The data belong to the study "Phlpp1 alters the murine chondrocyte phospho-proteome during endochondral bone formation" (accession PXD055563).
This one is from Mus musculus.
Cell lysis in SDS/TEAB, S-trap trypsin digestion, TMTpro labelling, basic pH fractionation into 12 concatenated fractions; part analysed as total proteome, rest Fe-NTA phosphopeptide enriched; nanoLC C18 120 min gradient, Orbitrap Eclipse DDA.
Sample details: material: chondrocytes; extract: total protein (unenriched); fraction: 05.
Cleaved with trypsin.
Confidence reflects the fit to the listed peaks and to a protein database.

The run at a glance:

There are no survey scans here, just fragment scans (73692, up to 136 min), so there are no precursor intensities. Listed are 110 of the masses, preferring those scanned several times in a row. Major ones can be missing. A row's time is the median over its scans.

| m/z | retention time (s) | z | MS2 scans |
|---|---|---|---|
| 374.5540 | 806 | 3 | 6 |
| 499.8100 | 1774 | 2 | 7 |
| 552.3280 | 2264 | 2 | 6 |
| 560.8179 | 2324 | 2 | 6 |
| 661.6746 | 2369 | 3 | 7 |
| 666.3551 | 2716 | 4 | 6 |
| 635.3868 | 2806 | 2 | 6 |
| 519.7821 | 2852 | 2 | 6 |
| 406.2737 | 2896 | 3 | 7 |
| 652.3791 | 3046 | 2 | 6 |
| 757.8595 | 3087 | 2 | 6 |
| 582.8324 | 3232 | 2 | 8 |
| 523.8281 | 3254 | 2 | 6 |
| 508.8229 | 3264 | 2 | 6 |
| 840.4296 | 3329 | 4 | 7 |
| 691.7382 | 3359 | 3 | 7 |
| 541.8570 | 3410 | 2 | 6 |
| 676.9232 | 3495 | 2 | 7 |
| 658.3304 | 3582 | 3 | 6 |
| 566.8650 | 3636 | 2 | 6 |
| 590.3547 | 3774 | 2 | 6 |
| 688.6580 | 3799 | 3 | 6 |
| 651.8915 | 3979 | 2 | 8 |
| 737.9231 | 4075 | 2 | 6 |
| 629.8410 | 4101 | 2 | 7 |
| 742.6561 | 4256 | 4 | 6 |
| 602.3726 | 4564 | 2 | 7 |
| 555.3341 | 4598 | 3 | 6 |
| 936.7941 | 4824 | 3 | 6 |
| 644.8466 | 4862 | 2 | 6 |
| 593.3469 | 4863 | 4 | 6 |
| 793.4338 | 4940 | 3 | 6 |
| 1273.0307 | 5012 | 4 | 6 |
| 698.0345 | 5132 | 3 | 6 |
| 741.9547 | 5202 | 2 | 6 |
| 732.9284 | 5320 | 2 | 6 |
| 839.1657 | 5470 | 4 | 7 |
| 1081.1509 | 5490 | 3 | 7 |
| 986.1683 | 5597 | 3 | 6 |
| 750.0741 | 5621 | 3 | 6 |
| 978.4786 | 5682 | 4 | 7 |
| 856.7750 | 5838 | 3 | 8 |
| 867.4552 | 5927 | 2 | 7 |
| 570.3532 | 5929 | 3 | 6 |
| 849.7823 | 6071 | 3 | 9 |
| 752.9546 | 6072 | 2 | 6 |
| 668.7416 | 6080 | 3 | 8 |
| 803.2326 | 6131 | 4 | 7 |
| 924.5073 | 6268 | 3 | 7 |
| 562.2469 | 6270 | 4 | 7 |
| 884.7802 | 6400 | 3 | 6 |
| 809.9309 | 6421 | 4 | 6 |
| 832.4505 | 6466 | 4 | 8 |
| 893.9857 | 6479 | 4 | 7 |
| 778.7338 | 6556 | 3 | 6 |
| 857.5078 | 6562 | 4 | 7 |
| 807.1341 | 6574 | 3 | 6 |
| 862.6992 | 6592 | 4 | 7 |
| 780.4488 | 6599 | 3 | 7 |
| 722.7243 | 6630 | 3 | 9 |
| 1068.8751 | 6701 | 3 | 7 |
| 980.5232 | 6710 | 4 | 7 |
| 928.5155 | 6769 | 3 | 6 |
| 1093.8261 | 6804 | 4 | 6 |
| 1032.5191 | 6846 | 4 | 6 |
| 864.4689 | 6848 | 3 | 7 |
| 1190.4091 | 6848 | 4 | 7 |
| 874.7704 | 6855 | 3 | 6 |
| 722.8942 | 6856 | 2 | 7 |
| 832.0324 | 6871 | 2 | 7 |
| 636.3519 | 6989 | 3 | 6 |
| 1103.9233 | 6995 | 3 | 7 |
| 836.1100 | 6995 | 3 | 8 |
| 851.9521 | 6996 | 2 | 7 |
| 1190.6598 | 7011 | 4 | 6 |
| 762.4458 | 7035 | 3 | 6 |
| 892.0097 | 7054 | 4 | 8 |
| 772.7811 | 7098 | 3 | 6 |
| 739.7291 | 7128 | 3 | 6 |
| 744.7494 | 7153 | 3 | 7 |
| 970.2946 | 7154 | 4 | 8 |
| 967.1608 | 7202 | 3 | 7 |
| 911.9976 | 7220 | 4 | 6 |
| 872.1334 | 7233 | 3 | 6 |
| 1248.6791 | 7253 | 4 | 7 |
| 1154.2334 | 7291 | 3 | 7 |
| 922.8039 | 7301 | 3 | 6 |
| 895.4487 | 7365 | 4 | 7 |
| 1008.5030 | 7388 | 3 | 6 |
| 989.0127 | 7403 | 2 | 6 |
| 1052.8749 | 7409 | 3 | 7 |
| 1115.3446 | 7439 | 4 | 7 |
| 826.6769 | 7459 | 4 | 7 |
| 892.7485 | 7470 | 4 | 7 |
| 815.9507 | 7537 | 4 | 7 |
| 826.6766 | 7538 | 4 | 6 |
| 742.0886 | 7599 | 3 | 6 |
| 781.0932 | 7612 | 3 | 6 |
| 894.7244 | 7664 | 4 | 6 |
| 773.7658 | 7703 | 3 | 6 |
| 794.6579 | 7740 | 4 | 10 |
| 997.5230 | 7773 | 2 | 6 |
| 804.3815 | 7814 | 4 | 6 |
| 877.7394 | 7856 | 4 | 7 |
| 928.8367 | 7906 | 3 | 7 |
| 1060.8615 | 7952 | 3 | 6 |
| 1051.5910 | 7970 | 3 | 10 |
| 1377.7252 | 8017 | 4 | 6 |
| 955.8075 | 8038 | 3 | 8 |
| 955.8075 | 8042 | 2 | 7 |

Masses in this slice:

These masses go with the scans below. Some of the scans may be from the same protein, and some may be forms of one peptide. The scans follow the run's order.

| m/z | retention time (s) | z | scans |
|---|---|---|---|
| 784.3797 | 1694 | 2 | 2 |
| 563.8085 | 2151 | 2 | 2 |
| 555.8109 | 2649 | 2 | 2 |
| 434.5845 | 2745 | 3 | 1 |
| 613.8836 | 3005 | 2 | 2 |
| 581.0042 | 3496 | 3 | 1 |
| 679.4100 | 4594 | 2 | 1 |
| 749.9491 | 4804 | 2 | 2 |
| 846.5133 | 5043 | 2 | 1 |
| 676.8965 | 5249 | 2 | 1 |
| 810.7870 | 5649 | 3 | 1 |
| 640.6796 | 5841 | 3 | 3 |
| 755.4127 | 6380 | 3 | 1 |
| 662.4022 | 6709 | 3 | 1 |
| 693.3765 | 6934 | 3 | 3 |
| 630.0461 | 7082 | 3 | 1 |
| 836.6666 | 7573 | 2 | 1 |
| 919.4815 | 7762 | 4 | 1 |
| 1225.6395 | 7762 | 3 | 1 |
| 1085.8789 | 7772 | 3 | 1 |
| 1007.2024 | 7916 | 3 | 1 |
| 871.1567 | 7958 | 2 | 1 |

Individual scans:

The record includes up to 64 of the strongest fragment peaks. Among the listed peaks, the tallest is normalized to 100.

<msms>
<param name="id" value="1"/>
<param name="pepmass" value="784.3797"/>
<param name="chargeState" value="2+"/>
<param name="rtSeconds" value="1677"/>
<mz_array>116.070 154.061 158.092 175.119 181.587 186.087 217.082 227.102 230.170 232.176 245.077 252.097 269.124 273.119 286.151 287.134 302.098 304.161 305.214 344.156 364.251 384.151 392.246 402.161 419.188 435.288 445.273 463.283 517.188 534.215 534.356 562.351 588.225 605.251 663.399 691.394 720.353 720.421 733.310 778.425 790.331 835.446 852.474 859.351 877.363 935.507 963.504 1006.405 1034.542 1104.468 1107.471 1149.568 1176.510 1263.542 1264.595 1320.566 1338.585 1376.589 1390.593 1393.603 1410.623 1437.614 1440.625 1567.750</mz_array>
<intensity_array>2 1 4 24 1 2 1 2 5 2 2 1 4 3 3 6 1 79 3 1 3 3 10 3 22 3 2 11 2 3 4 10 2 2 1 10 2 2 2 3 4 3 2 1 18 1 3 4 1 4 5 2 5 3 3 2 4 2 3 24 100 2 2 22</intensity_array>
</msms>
Rank 1: (+304.21)-SAVESGQADDER (confident)
Protein: Immunoglobulin-binding protein 1 (Igbp1, Q61249) (or a close relative)
Interpreted peaks: 158.092 = y1-NH3, 175.119 = y1, 186.087 = int GQ, 217.082 = int ES, 245.077 = int DE, 273.119 = int SGQ, 286.151 = y2-H2O, 287.134 = y2-NH3, 302.098 = int ADD, 304.161 = y2, 305.214 = cleaved tag, 344.156 = int SGQA, 364.251 = a1, 392.246 = b1, 402.161 = y3-NH3, 419.188 = y3, 435.288 = a2, 445.273 = b2-H2O, 463.283 = b2, 517.188 = y4-NH3, 534.215 = y4, 534.356 = a3, 562.351 = b3, 588.225 = y5-NH3, 605.251 = y5, 663.399 = a4, 691.394 = b4, 733.310 = y6, 778.425 = b5, 790.331 = y7, 835.446 = b6, 859.351 = y8-H2O, 877.363 = y8, 935.507 = a7, 963.504 = b7, 1006.405 = y9, 1034.542 = b8, 1149.568 = b9, 1176.510 = y11, 1264.595 = b10, 1567.750 = precursor

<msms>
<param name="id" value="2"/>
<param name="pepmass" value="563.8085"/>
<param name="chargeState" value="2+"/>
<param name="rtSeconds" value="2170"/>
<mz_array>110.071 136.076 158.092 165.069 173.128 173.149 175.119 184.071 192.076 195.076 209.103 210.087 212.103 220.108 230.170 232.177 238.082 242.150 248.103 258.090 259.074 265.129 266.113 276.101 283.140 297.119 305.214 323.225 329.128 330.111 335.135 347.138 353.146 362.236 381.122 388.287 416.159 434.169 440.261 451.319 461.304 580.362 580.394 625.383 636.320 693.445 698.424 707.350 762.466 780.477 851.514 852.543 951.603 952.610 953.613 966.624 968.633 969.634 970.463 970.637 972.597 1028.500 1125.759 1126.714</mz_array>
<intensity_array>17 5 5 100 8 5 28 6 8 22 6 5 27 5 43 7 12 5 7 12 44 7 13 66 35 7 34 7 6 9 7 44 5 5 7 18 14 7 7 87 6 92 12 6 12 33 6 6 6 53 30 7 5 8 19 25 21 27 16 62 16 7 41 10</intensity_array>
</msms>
Rank 1: M(+15.99)QASIEK(+304.21) (confident)
Protein: Nucleophosmin (Npm1, Q61937)
Interpreted peaks: 212.103 = b2-CH4SO, 248.103 = a2, 258.090 = b2-H2O, 259.074 = b2-NH3, 276.101 = b2, 283.140 = b3-CH4SO, 305.214 = cleaved tag, 329.128 = b3-H2O, 330.111 = b3-NH3, 347.138 = b3, 416.159 = b4-H2O, 434.169 = b4, 451.319 = y1, 580.362 = y2, 693.445 = y3, 762.466 = y4-H2O, 780.477 = y4, 851.514 = y5

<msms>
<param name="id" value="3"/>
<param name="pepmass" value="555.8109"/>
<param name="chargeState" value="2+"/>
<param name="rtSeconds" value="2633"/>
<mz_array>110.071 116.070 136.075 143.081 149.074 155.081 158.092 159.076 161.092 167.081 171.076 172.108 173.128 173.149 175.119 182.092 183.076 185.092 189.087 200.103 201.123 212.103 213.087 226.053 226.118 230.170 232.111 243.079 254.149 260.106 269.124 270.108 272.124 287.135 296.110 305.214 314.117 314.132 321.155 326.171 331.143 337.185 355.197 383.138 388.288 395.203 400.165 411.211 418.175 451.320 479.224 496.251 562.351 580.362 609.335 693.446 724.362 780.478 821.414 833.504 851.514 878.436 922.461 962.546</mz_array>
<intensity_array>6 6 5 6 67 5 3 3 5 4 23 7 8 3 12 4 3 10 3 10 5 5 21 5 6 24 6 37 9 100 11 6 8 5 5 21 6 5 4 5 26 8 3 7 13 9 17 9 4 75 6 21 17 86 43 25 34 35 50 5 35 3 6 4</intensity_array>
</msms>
Against scan 2, this peptide measures about 16.00 Da lighter. The peaks in common include that scan's y1, y2, y3, y4 and y5. Shifted by that mass: scan 2's b2 to 260.106, b3 to 331.143, b4 to 418.175.
Rank 1: MQASIEK(+304.21) (confident)
Protein: Nucleophosmin (Npm1, Q61937)
Interpreted peaks: 159.076 = int AS, 172.108 = int QA-CO, 173.128 = int SI-CO, 200.103 = int QA, 201.123 = int SI, 232.111 = a2, 243.079 = b2-NH3, 260.106 = b2, 269.124 = int QAS-H2O, 287.135 = int QAS, 305.214 = cleaved tag, 314.117 = b3-NH3, 331.143 = b3, 400.165 = b4-H2O, 418.175 = b4, 451.320 = y1, 562.351 = y2-H2O, 580.362 = y2, 693.446 = y3, 780.478 = y4, 833.504 = y5-H2O, 851.514 = y5, 962.546 = y6-NH3

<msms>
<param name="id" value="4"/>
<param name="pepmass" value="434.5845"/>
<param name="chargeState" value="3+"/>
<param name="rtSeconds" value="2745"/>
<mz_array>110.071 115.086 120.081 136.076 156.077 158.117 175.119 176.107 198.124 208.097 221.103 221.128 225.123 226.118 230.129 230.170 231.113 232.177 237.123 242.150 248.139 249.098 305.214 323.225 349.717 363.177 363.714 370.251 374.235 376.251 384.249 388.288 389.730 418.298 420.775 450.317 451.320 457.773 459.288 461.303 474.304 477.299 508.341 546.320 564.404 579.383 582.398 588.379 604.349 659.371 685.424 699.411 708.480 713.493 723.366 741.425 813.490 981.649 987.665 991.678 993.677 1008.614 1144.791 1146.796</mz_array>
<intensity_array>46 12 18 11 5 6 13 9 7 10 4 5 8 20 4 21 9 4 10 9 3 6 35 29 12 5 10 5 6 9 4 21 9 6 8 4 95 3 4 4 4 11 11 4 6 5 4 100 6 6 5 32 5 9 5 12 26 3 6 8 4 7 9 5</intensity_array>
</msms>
Rank 1: (+304.21)-ATMDAGK(+304.21) (fairly confident)
Protein: Adenylate kinase 2, mitochondrial (Ak2, Q9WTP6)
Interpreted peaks: 305.214 = cleaved tag, 376.251 = b1, 451.320 = y1, 459.288 = b2-H2O, 477.299 = b2, 508.341 = y2, 579.383 = y3, 723.366 = b4

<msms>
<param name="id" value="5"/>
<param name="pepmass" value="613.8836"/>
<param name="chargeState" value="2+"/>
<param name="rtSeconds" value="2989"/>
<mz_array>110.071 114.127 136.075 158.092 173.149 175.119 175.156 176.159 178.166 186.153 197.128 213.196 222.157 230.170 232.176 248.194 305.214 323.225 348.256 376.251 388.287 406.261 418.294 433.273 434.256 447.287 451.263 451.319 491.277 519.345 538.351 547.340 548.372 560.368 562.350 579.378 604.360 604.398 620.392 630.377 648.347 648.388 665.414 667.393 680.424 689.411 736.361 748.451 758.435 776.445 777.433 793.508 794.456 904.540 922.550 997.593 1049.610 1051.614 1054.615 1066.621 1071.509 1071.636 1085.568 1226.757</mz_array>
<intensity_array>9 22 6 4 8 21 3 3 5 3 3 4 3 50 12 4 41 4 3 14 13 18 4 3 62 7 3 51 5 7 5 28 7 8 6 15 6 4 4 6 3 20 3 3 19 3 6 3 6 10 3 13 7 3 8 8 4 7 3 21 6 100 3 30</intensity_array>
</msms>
Rank 1: unknown

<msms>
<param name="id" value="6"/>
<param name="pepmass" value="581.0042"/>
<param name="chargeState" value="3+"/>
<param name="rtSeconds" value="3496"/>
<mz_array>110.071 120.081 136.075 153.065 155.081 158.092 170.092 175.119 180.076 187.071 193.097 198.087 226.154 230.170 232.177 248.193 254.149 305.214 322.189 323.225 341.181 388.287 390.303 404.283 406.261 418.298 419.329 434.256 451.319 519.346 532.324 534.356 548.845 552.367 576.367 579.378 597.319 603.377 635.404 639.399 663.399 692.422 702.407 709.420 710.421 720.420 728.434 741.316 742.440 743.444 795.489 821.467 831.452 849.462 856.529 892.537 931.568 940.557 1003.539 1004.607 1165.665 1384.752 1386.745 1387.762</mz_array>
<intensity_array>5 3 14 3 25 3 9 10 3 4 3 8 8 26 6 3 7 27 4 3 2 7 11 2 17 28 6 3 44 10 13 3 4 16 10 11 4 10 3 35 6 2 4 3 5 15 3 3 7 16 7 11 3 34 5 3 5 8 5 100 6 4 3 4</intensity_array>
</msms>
Rank 1: (+304.21)-TIGSGEPGVSTK(+304.21) (confident)
Protein: RNA-binding protein 26 (Rbm26, Q6NZN0)
Interpreted peaks: 254.149 = int PGV, 305.214 = cleaved tag, 341.181 = int PGVS, 406.261 = b1, 451.319 = y1, 519.346 = b2, 534.356 = y2-H2O, 552.367 = y2, 576.367 = b3, 635.404 = a4, 639.399 = y3, 663.399 = b4, 692.422 = a5, 702.407 = b5-H2O, 720.420 = b5, 795.489 = y5, 821.467 = a6, 831.452 = b6-H2O, 849.462 = b6, 892.537 = y6, 1003.539 = b8

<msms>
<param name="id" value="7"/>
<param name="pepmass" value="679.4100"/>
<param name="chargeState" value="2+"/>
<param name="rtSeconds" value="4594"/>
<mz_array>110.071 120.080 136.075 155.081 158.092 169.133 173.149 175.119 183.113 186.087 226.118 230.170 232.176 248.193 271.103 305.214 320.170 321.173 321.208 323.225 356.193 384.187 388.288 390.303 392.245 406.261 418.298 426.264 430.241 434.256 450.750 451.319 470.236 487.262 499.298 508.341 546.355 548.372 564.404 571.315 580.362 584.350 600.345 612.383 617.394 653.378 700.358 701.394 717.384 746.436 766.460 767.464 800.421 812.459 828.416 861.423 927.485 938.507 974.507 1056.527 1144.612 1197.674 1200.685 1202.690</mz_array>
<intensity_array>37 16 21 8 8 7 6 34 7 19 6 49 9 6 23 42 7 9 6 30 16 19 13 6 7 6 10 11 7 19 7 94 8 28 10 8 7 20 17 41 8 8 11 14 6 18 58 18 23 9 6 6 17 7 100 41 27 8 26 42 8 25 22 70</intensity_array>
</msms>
Rank 1: (+304.21)-LQAELPVGAR (fairly confident)
Protein: Adenine nucleotide translocase lysine N-methyltransferase (Antkmt, Q501J2)
Interpreted peaks: 158.092 = y1-NH3, 175.119 = y1, 305.214 = cleaved tag, 390.303 = a1, 418.298 = b1, 499.298 = y5, 546.355 = b2, 612.383 = y6, 617.394 = b3, 746.436 = b4, 812.459 = y8
Likely co-fragmented peptide: (+304.21)-EHEQVEVLLSDK(+304.21)/3 at m/z 678.72, with 451.319 = y1, 571.315 = b2, 653.378 = y3, 700.358 = b3, 766.460 = y4, 828.416 = b4, 927.485 = b5, 1056.527 = b6

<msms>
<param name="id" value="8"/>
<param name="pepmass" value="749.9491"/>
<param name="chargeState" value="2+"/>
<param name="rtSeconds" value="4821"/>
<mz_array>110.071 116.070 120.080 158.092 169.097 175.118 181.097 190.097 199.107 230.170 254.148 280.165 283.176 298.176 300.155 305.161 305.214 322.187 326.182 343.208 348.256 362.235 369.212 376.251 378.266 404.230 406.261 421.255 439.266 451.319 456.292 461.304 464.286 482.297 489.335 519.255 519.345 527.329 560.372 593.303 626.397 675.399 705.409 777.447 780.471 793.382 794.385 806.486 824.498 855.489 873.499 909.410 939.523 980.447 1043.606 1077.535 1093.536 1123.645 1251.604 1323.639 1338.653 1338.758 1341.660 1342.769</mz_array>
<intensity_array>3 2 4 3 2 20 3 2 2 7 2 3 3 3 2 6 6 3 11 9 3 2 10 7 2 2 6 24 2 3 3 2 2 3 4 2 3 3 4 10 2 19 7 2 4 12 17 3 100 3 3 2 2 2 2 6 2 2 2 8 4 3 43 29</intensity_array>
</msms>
Rank 1: (+304.21)-ALADPTVALPAR (confident)
Protein: Equilibrative nucleoside transporter 1 (Slc29a1, Q9JIM1)
Interpreted peaks: 158.092 = y1-NH3, 169.097 = int PA, 175.118 = y1, 181.097 = int PT-H2O, 199.107 = int PT, 280.165 = int PTV-H2O, 298.176 = int PTV, 300.155 = int LAD, 305.214 = cleaved tag, 326.182 = y3-NH3, 343.208 = y3, 348.256 = a1, 369.212 = int PTVA, 376.251 = b1, 439.266 = y4-NH3, 456.292 = y4, 482.297 = int PTVAL, 489.335 = b2, 527.329 = y5, 560.372 = b3, 626.397 = y6, 675.399 = b4, 806.486 = y8-H2O, 824.498 = y8, 855.489 = b6-H2O, 873.499 = b6, 939.523 = y9, 1043.606 = b8, 1123.645 = y11
Likely co-fragmented peptide: (+304.21)-TLADAEGDVFR/2 at m/z 749.40, with 322.187 = y2, 421.255 = y3, 519.345 = b2, 593.303 = y5, 705.409 = b4, 793.382 = y7, 1077.535 = b8

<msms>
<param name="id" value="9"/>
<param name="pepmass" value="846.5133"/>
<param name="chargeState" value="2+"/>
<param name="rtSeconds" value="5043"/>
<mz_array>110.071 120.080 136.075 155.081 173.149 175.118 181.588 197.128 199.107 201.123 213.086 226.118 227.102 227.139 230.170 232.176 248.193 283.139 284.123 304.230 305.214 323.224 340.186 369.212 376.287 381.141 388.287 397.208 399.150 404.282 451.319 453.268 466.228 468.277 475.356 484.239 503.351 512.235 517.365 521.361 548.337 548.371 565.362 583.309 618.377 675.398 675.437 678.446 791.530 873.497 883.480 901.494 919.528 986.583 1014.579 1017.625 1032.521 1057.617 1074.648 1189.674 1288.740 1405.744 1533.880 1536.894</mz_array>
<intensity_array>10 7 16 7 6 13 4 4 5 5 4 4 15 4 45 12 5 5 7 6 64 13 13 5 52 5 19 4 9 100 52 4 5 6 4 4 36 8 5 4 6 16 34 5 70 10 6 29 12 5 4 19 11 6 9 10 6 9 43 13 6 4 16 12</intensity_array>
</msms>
Rank 1: (+304.21)-VVN(+0.98)GPEILNK(+304.21) (confident)
Protein: Vesicle-fusing ATPase (Nsf, P46460)
Interpreted peaks: 155.081 = int GP, 199.107 = int PE-CO, 227.102 = int PE, 284.123 = int GPE, 305.214 = cleaved tag, 340.186 = int PEI, 376.287 = a1, 397.208 = int GPEI, 399.150 = int N(+0.98)GPE, 404.282 = b1, 451.319 = y1, 453.268 = int PEIL, 475.356 = a2, 503.351 = b2, 548.337 = y2-NH3, 565.362 = y2, 618.377 = b3, 675.398 = b4, 678.446 = y3, 791.530 = y4, 873.497 = a6, 883.480 = b6-H2O, 901.494 = b6, 986.583 = a7, 1014.579 = b7, 1017.625 = y6, 1057.617 = y7-NH3, 1074.648 = y7, 1189.674 = y8, 1288.740 = y9

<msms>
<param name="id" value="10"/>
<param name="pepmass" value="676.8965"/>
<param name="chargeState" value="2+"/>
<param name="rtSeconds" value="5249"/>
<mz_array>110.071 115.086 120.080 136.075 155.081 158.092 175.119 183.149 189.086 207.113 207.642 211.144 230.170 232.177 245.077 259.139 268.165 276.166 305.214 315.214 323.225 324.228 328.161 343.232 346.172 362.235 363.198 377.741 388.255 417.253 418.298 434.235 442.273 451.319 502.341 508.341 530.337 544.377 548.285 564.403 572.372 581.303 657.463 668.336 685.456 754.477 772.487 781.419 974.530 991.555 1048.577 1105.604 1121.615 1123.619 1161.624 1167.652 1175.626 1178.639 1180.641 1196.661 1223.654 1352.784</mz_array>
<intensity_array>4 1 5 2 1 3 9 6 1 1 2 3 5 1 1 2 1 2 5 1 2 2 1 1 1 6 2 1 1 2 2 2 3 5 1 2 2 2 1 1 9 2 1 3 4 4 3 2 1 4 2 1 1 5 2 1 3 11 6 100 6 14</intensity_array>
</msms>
Rank 1: (+304.21)-GPILSFASTR (confident)
Protein: Replication factor C subunit 5 (Rfc5, Q9D0F6)
Interpreted peaks: 120.080 = immonium F, 158.092 = y1-NH3, 175.119 = y1, 259.139 = y2-NH3, 276.166 = y2, 305.214 = cleaved tag, 324.228 = int PIL, 346.172 = y3-NH3, 362.235 = b1, 363.198 = y3, 434.235 = y4, 544.377 = a3, 572.372 = b3, 581.303 = y5, 657.463 = a4, 668.336 = y6, 685.456 = b4, 754.477 = b5-H2O, 772.487 = b5, 781.419 = y7, 974.530 = y9-NH3, 991.555 = y9, 1352.784 = precursor

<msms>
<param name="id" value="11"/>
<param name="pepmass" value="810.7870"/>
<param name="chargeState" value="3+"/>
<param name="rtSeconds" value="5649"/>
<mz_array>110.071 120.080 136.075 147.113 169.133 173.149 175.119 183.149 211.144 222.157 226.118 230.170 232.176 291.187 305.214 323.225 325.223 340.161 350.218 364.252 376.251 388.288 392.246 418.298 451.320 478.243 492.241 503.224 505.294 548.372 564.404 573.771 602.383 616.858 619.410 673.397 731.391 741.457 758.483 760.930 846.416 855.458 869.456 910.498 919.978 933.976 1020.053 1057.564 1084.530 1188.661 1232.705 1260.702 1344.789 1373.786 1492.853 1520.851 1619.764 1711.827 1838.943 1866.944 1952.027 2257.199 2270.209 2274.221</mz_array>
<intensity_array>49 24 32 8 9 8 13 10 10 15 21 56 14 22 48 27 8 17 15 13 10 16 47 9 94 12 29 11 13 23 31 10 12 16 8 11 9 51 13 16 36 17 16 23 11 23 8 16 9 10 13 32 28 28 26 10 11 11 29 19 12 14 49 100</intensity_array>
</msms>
Rank 1: (+304.21)-SPLRPQNYLFGC(+57.02)ELK(+304.21) (confident)
Protein: Nucleophosmin (Npm1, Q61937)
Interpreted peaks: 120.080 = immonium F, 136.075 = immonium Y, 305.214 = cleaved tag, 340.161 = int PQN, 364.252 = a1, 392.246 = b1, 451.320 = y1, 503.224 = int PQNY, 564.404 = y2, 602.383 = b3, 741.457 = b4-NH3, 758.483 = b4, 760.930 = b10^2, 869.456 = b12^2, 910.498 = y5, 933.976 = b13^2, 1020.053 = y14^2, 1057.564 = y6, 1232.705 = a8, 1260.702 = b8, 1373.786 = b9, 1492.853 = a10, 1520.851 = b10, 1838.943 = a13, 1866.944 = b13

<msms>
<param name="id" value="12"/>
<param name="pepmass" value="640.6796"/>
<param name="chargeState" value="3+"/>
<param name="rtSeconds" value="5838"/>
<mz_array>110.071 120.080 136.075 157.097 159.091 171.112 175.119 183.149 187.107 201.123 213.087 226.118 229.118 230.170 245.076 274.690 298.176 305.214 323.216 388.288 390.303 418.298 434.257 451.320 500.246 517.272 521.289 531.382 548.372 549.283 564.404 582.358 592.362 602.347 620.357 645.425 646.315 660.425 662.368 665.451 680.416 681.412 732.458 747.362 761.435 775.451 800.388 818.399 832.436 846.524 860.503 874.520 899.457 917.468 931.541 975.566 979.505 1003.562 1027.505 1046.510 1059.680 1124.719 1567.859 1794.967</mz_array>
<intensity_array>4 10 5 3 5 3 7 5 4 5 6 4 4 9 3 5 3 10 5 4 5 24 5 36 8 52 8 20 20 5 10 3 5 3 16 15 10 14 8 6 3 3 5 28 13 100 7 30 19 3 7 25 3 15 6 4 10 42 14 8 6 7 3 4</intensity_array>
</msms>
Rank 1: (+304.21)-LLEDVEVATEPTGSR (confident)
Protein: Immunoglobulin-binding protein 1 (Igbp1, Q61249)
Interpreted peaks: 171.112 = int VA, 175.119 = y1, 201.123 = int VE-CO, 229.118 = int VE, 245.076 = int ED, 305.214 = cleaved tag, 390.303 = a1, 418.298 = b1, 500.246 = y5-NH3, 517.272 = y5, 531.382 = b2, 646.315 = y6, 660.425 = b3, 747.362 = y7, 775.451 = b4, 800.388 = y8-H2O, 818.399 = y8, 846.524 = a5, 874.520 = b5, 899.457 = y9-H2O, 917.468 = y9, 975.566 = a6, 1003.562 = b6, 1046.510 = y10
Likely co-fragmented peptide: (+304.21)-ESVPDFPLSPPK(+304.21)/3 at m/z 641.04, with 451.320 = y1, 521.289 = b2, 548.372 = y2, 620.357 = b3, 645.425 = y3, 732.458 = y4, 832.436 = b5, 979.505 = b6

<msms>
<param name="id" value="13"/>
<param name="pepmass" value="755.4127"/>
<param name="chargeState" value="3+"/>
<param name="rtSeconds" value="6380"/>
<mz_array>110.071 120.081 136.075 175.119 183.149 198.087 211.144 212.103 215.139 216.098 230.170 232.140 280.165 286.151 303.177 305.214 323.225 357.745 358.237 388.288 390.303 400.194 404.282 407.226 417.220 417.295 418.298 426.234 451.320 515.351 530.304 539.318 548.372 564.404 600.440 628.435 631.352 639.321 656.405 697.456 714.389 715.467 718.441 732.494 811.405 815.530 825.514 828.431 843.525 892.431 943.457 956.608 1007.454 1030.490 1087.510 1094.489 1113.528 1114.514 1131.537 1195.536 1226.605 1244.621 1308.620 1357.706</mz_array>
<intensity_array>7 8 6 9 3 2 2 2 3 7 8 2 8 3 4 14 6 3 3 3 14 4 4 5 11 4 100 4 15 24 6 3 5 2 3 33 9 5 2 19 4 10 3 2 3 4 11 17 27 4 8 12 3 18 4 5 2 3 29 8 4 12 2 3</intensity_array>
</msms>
Rank 1: (+304.21)-IPLSQLLTSDNM(+15.99)TINQR (confident)
Protein: Extended synaptotagmin-2 (Esyt2, Q3TZZ7)
Interpreted peaks: 175.119 = y1, 183.149 = int PL-CO, 198.087 = int SQ-H2O, 211.144 = int PL, 215.139 = int LT, 216.098 = int SQ, 286.151 = y2-NH3, 303.177 = y2, 305.214 = cleaved tag, 390.303 = a1, 400.194 = y3-NH3, 417.220 = y3, 418.298 = b1, 426.234 = int PLSQ, 515.351 = b2, 530.304 = y4, 539.318 = int PLSQL, 600.440 = a3, 628.435 = b3, 631.352 = y5, 697.456 = b4-H2O, 714.389 = y6-CH4SO, 715.467 = b4, 815.530 = a5, 825.514 = b5-H2O, 828.431 = y7-CH4SO, 843.525 = b5, 892.431 = y7, 943.457 = y8-CH4SO, 956.608 = b6, 1007.454 = y8, 1030.490 = y9-CH4SO, 1094.489 = y9, 1131.537 = y10-CH4SO, 1195.536 = y10, 1244.621 = y11-CH4SO, 1308.620 = y11, 1357.706 = y12-CH4SO

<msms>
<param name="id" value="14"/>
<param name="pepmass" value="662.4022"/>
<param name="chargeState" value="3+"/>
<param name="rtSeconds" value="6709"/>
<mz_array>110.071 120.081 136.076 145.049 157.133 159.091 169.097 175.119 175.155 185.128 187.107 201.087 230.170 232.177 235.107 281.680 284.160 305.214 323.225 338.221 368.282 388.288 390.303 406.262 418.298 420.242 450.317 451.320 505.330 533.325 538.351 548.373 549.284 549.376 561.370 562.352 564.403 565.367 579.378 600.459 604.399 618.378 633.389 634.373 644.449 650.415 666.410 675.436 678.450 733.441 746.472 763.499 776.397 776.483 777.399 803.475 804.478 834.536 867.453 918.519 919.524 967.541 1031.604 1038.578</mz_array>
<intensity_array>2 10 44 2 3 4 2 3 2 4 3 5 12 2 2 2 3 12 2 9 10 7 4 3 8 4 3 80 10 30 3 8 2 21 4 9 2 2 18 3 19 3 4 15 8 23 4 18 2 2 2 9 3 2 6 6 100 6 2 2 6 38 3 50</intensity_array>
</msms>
Rank 1: (+304.21)-TVVAEYAIALAQK(+304.21) (confident)
Protein: Superkiller complex protein 2 (Skic2, Q6NZR5)
Interpreted peaks: 136.076 = immonium Y, 157.133 = int AI-CO, 185.128 = int AI, 201.087 = int AE, 235.107 = int YA, 281.680 = y2-NH3^2, 305.214 = cleaved tag, 406.262 = b1, 451.320 = y1, 505.330 = b2, 561.370 = y2-H2O, 562.352 = y2-NH3, 579.378 = y2, 604.399 = b3, 633.389 = y3-NH3, 650.415 = y3, 675.436 = b4, 746.472 = y4-NH3, 763.499 = y4, 776.483 = a5, 804.478 = b5, 834.536 = y5, 967.541 = b6, 1038.578 = b7

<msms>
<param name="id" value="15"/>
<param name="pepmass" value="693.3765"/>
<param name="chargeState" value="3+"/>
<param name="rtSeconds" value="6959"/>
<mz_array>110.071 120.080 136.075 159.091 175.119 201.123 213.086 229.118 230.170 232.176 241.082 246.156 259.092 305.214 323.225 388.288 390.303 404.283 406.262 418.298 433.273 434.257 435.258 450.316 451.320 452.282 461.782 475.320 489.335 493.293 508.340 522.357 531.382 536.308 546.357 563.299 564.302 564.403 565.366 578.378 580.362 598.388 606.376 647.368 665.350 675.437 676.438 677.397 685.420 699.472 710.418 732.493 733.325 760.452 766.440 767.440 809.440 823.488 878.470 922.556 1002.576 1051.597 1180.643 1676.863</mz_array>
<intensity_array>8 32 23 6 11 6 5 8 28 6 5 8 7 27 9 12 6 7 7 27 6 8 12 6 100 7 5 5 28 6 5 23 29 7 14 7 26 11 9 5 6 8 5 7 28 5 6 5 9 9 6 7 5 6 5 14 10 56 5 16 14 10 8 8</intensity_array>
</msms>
Rank 1: (+304.21)-LIYEVEEMGGMAK(+304.21) (confident)
Protein: Methylmalonyl-CoA mutase, mitochondrial (Mmut, P16332)
Interpreted peaks: 136.075 = immonium Y, 305.214 = cleaved tag, 390.303 = a1, 418.298 = b1, 451.320 = y1, 522.357 = y2, 531.382 = b2, 676.438 = b3-H2O, 710.418 = y4, 767.440 = y5, 823.488 = b4, 922.556 = b5, 1051.597 = b6, 1180.643 = b7

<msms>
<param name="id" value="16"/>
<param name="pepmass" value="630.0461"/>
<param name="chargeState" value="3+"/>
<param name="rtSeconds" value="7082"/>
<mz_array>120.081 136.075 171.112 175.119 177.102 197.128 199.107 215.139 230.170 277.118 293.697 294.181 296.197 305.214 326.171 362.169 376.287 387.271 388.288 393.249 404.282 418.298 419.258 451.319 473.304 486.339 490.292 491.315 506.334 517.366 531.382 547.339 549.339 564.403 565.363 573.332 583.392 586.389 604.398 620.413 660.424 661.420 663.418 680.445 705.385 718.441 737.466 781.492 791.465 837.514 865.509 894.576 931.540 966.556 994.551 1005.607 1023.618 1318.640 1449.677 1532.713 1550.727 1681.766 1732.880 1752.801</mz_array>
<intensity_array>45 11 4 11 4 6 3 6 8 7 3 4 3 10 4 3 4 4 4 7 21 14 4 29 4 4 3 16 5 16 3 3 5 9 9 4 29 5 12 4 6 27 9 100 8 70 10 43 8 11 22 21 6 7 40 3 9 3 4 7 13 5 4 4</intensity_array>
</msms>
Rank 1: (+304.21)-VSLGGFEITPPVVLR (confident)
Protein: Nucleophosmin (Npm1, Q61937)
Interpreted peaks: 120.081 = immonium F, 171.112 = int LG, 175.119 = y1, 197.128 = int PV, 199.107 = int TP, 215.139 = int IT, 277.118 = int FE, 294.181 = int PPV, 296.197 = int PVV, 305.214 = cleaved tag, 376.287 = a1, 387.271 = y3, 393.249 = int PPVV, 404.282 = b1, 473.304 = b2-H2O, 486.339 = y4, 491.315 = b2, 506.334 = int PPVVL, 583.392 = y5, 586.389 = b3-H2O, 604.398 = b3, 661.420 = b4, 663.418 = y6-NH3, 680.445 = y6, 718.441 = b5, 781.492 = y7, 837.514 = a6, 865.509 = b6, 894.576 = y8, 966.556 = a7, 994.551 = b7, 1005.607 = y9-H2O, 1023.618 = y9

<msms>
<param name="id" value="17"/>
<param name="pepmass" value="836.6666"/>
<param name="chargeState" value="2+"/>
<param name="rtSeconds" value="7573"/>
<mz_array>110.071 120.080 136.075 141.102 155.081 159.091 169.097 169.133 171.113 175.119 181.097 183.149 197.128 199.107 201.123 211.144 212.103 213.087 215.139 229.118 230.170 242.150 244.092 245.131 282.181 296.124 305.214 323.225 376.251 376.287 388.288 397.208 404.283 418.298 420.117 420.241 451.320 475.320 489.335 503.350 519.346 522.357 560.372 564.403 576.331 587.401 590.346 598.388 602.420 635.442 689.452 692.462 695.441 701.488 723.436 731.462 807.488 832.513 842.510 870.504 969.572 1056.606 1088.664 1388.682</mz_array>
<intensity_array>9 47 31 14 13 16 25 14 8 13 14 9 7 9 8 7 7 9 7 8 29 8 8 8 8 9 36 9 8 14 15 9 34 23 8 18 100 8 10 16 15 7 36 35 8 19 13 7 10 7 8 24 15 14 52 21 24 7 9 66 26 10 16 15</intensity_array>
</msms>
Rank 1: no reliable match

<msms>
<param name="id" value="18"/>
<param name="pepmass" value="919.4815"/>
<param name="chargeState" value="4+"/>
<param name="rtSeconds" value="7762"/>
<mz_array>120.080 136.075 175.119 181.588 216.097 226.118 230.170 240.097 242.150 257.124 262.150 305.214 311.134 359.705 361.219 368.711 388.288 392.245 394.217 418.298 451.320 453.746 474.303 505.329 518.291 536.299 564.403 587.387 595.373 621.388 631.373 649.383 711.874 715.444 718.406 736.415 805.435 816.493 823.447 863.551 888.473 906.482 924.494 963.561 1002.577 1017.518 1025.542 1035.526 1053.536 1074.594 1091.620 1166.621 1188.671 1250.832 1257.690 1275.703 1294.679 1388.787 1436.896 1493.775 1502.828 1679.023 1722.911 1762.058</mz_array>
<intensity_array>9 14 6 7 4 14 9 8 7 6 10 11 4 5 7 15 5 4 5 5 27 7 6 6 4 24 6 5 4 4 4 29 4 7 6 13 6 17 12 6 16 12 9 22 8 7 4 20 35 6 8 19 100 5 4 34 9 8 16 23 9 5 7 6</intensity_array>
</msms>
Rank 1: (+304.21)-SGSISSTELQQALSQMGYNLSPQFTQLLVSR (confident)
Protein: Peflin (Pef1, Q8BFY6)
Interpreted peaks: 120.080 = immonium F, 136.075 = immonium Y, 175.119 = y1, 216.097 = int SQ, 226.118 = int PQ, 242.150 = int LQ, 257.124 = int QQ, 262.150 = y2, 305.214 = cleaved tag, 361.219 = y3, 392.245 = b1, 474.303 = y4, 518.291 = b3-H2O, 536.299 = b3, 587.387 = y5, 621.388 = a4, 631.373 = b4-H2O, 649.383 = b4, 715.444 = y6, 718.406 = b5-H2O, 736.415 = b5, 805.435 = b6-H2O, 816.493 = y7, 823.447 = b6, 906.482 = b7-H2O, 924.494 = b7, 963.561 = y8, 1025.542 = a8, 1035.526 = b8-H2O, 1053.536 = b8, 1074.594 = y9-NH3, 1091.620 = y9, 1166.621 = b9, 1188.671 = y10, 1257.690 = y11-H2O, 1275.703 = y11, 1294.679 = b10, 1388.787 = y12, 1493.775 = b12, 1502.828 = y13, 1722.911 = y15

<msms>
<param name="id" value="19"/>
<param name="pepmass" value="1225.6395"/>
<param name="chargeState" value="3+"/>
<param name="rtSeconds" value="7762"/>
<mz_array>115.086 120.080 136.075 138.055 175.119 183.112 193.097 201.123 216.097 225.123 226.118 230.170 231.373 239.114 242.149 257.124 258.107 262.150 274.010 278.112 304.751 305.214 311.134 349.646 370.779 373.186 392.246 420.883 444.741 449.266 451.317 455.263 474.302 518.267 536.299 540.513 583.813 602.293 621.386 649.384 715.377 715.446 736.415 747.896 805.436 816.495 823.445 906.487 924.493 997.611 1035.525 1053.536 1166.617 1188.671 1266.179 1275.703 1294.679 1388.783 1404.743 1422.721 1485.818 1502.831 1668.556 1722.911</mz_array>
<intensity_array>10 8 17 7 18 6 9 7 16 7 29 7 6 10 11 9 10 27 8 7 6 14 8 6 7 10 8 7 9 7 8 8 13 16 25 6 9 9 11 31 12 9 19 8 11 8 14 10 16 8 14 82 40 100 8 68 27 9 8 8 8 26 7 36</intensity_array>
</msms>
Same neutral mass as scan 18, in a different charge state and at about the same time. The peaks in common include that scan's y4, y6, y7, y10, y11, y12, y13 and y15.
Rank 1: (+304.21)-SGSISSTELQQALSQMGYNLSPQFTQLLVSR (confident)
Protein: Peflin (Pef1, Q8BFY6)
Interpreted peaks: 120.080 = immonium F, 136.075 = immonium Y, 175.119 = y1, 183.112 = int SI-H2O, 201.123 = int SI, 216.097 = int SQ, 226.118 = int PQ, 242.149 = int LQ, 257.124 = int QQ, 262.150 = y2, 278.112 = int YN, 305.214 = cleaved tag, 373.186 = int PQF, 392.246 = b1, 449.266 = b2, 474.302 = y4, 536.299 = b3, 602.293 = int PQFTQ, 621.386 = a4, 649.384 = b4, 715.377 = int PQFTQL, 715.446 = y6, 736.415 = b5, 805.436 = b6-H2O, 816.495 = y7, 823.445 = b6, 906.487 = b7-H2O, 924.493 = b7, 1035.525 = b8-H2O, 1053.536 = b8, 1166.617 = b9, 1188.671 = y10, 1275.703 = y11, 1294.679 = b10, 1388.783 = y12, 1502.831 = y13, 1722.911 = y15

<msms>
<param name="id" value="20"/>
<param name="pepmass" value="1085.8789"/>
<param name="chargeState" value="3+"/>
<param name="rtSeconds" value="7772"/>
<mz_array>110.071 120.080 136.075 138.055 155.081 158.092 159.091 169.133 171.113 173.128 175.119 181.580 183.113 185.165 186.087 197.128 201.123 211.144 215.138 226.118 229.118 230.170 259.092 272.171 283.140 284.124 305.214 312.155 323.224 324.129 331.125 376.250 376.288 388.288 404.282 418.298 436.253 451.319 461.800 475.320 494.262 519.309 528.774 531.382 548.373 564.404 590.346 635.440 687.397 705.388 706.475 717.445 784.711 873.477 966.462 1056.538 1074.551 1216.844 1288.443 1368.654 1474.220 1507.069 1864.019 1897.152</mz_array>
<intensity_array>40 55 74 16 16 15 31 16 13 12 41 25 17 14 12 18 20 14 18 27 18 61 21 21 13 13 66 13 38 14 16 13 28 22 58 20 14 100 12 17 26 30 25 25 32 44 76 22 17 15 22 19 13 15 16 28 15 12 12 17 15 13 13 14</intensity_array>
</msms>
Rank 1: (+304.21)-VADPWGGSYMMESLTNDVYEAALK(+304.21) (fairly confident)
Protein: Methylmalonyl-CoA mutase, mitochondrial (Mmut, P16332)
Interpreted peaks: 136.075 = immonium Y, 159.091 = immonium W, 284.124 = int ADP, 305.214 = cleaved tag, 331.125 = int TND, 376.288 = a1, 404.282 = b1, 451.319 = y1, 475.320 = b2, 564.404 = y2, 590.346 = b3, 635.440 = y3, 687.397 = b4, 705.388 = y10-H2O^2, 706.475 = y4, 873.477 = b5, 1056.538 = b8-H2O, 1074.551 = b8, 1368.654 = b10

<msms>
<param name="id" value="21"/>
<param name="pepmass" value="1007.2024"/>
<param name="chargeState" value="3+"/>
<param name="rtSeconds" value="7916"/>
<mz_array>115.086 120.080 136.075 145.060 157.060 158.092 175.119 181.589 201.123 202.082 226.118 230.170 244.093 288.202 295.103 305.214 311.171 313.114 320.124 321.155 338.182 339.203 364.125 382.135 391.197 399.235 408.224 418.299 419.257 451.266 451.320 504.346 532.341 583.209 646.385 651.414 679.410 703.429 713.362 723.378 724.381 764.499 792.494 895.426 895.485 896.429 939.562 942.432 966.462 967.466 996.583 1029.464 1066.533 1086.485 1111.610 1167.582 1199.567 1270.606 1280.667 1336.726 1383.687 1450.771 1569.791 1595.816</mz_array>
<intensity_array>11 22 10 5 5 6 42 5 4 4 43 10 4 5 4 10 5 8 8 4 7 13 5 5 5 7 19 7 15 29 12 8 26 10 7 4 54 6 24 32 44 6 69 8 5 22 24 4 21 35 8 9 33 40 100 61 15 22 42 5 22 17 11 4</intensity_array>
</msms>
Rank 1: unknown
Some peaks fit a peptide that may have been co-isolated: (+304.21)-NIFIFGDPQLSVIALGSNDFDIYR/3 at m/z 1006.87, with 175.119 = y1, 338.182 = y2, 451.266 = y3, 532.341 = b2, 679.410 = b3, 713.362 = y5, 792.494 = b4, 939.562 = b5, 942.432 = y7, 996.583 = b6, 1029.464 = y8, 1086.485 = y9, 1111.610 = b7, 1199.567 = y10, 1270.606 = y11, 1336.726 = b9, 1383.687 = y12, 1569.791 = y14

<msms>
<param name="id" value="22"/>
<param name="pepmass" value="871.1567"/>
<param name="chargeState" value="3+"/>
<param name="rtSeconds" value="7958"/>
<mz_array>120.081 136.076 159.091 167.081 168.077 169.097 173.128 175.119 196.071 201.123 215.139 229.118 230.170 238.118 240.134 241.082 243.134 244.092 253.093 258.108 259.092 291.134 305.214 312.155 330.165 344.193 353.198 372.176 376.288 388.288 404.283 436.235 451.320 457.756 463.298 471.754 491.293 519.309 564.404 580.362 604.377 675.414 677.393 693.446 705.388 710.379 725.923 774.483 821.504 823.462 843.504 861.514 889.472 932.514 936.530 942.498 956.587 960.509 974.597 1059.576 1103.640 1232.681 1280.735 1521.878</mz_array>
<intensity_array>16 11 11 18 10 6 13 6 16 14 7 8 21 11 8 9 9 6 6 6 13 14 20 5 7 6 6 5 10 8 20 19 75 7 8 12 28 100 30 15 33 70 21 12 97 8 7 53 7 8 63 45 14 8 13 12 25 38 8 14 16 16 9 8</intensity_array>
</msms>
Rank 1: (+304.21)-WIAVSLEELESIDQEIK(+304.21) with an M+1 precursor (confident)
Protein: Immunoglobulin-binding protein 1 (Igbp1, Q61249)
Interpreted peaks: 159.091 = immonium W, 173.128 = int SL-CO, 201.123 = int SL, 215.139 = int LE-CO, 229.118 = int ID, 241.082 = int EE-H2O, 243.134 = int LE, 244.092 = int DQ, 258.108 = int QE, 259.092 = int EE, 305.214 = cleaved tag, 312.155 = int SLE-H2O, 330.165 = int SLE, 372.176 = int LEE, 451.320 = y1, 463.298 = a1, 491.293 = b1, 564.404 = y2, 604.377 = b2, 675.414 = b3, 693.446 = y3, 774.483 = b4, 821.504 = y4, 843.504 = b5-H2O, 861.514 = b5, 936.530 = y5, 956.587 = b6-H2O, 974.597 = b6, 1103.640 = b7, 1232.681 = b8

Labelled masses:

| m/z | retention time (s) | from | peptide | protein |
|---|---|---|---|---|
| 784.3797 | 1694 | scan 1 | (+304.21)-SAVESGQADDER | Igbp1 (or a close relative) |
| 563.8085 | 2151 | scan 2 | M(+15.99)QASIEK(+304.21) | Npm1 |
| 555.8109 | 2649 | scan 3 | MQASIEK(+304.21) | Npm1 |
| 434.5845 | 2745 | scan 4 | (+304.21)-ATMDAGK(+304.21) | Ak2 |
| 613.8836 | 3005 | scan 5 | not assigned | - |
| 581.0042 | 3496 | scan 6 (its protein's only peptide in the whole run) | (+304.21)-TIGSGEPGVSTK(+304.21) | Rbm26 (rests on one peptide) |
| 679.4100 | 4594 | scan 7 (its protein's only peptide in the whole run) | (+304.21)-LQAELPVGAR | Antkmt (rests on one peptide) |
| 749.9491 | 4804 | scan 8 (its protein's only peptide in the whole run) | (+304.21)-ALADPTVALPAR | Slc29a1 (rests on one peptide) |
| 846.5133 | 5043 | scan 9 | (+304.21)-VVN(+0.98)GPEILNK(+304.21) | Nsf |
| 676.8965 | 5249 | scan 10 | (+304.21)-GPILSFASTR | Rfc5 |
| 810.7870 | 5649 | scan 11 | (+304.21)-SPLRPQNYLFGC(+57.02)ELK(+304.21) | Npm1 |
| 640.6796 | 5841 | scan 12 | (+304.21)-LLEDVEVATEPTGSR | Igbp1 |
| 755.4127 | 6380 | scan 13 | (+304.21)-IPLSQLLTSDNM(+15.99)TINQR | Esyt2 |
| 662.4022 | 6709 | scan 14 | (+304.21)-TVVAEYAIALAQK(+304.21) | Skic2 |
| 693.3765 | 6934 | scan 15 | (+304.21)-LIYEVEEMGGMAK(+304.21) | Mmut |
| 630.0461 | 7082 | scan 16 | (+304.21)-VSLGGFEITPPVVLR | Npm1 |
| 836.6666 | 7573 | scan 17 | not assigned | - |
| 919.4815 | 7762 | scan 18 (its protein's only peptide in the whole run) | (+304.21)-SGSISSTELQQALSQMGYNLSPQFTQLLVSR | Pef1 (rests on one peptide) |
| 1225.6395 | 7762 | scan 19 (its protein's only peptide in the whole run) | (+304.21)-SGSISSTELQQALSQMGYNLSPQFTQLLVSR | Pef1 (rests on one peptide) |
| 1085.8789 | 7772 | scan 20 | (+304.21)-VADPWGGSYMMESLTNDVYEAALK(+304.21) | Mmut |
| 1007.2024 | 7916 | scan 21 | not assigned | - |
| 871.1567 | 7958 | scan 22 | (+304.21)-WIAVSLEELESIDQEIK(+304.21) with an M+1 precursor | Igbp1 |

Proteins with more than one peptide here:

- Scans 1, 12 and 22: 3 peptides of Immunoglobulin-binding protein 1 (Igbp1, Q61249). These scans cover residues 23-37, 178-189 and 201-217 of its 340 residues. 1 of the peptides could also come from a close relative.
- Scans 2, 3, 11 and 16: 3 peptides of Nucleophosmin (Npm1, Q61937). These scans cover residues 10-24, 87-101 and 249-255 of its 292 residues.
- Scans 15 and 20: 2 peptides of Methylmalonyl-CoA mutase, mitochondrial (Mmut, P16332). These scans cover residues 419-455 of its 748 residues.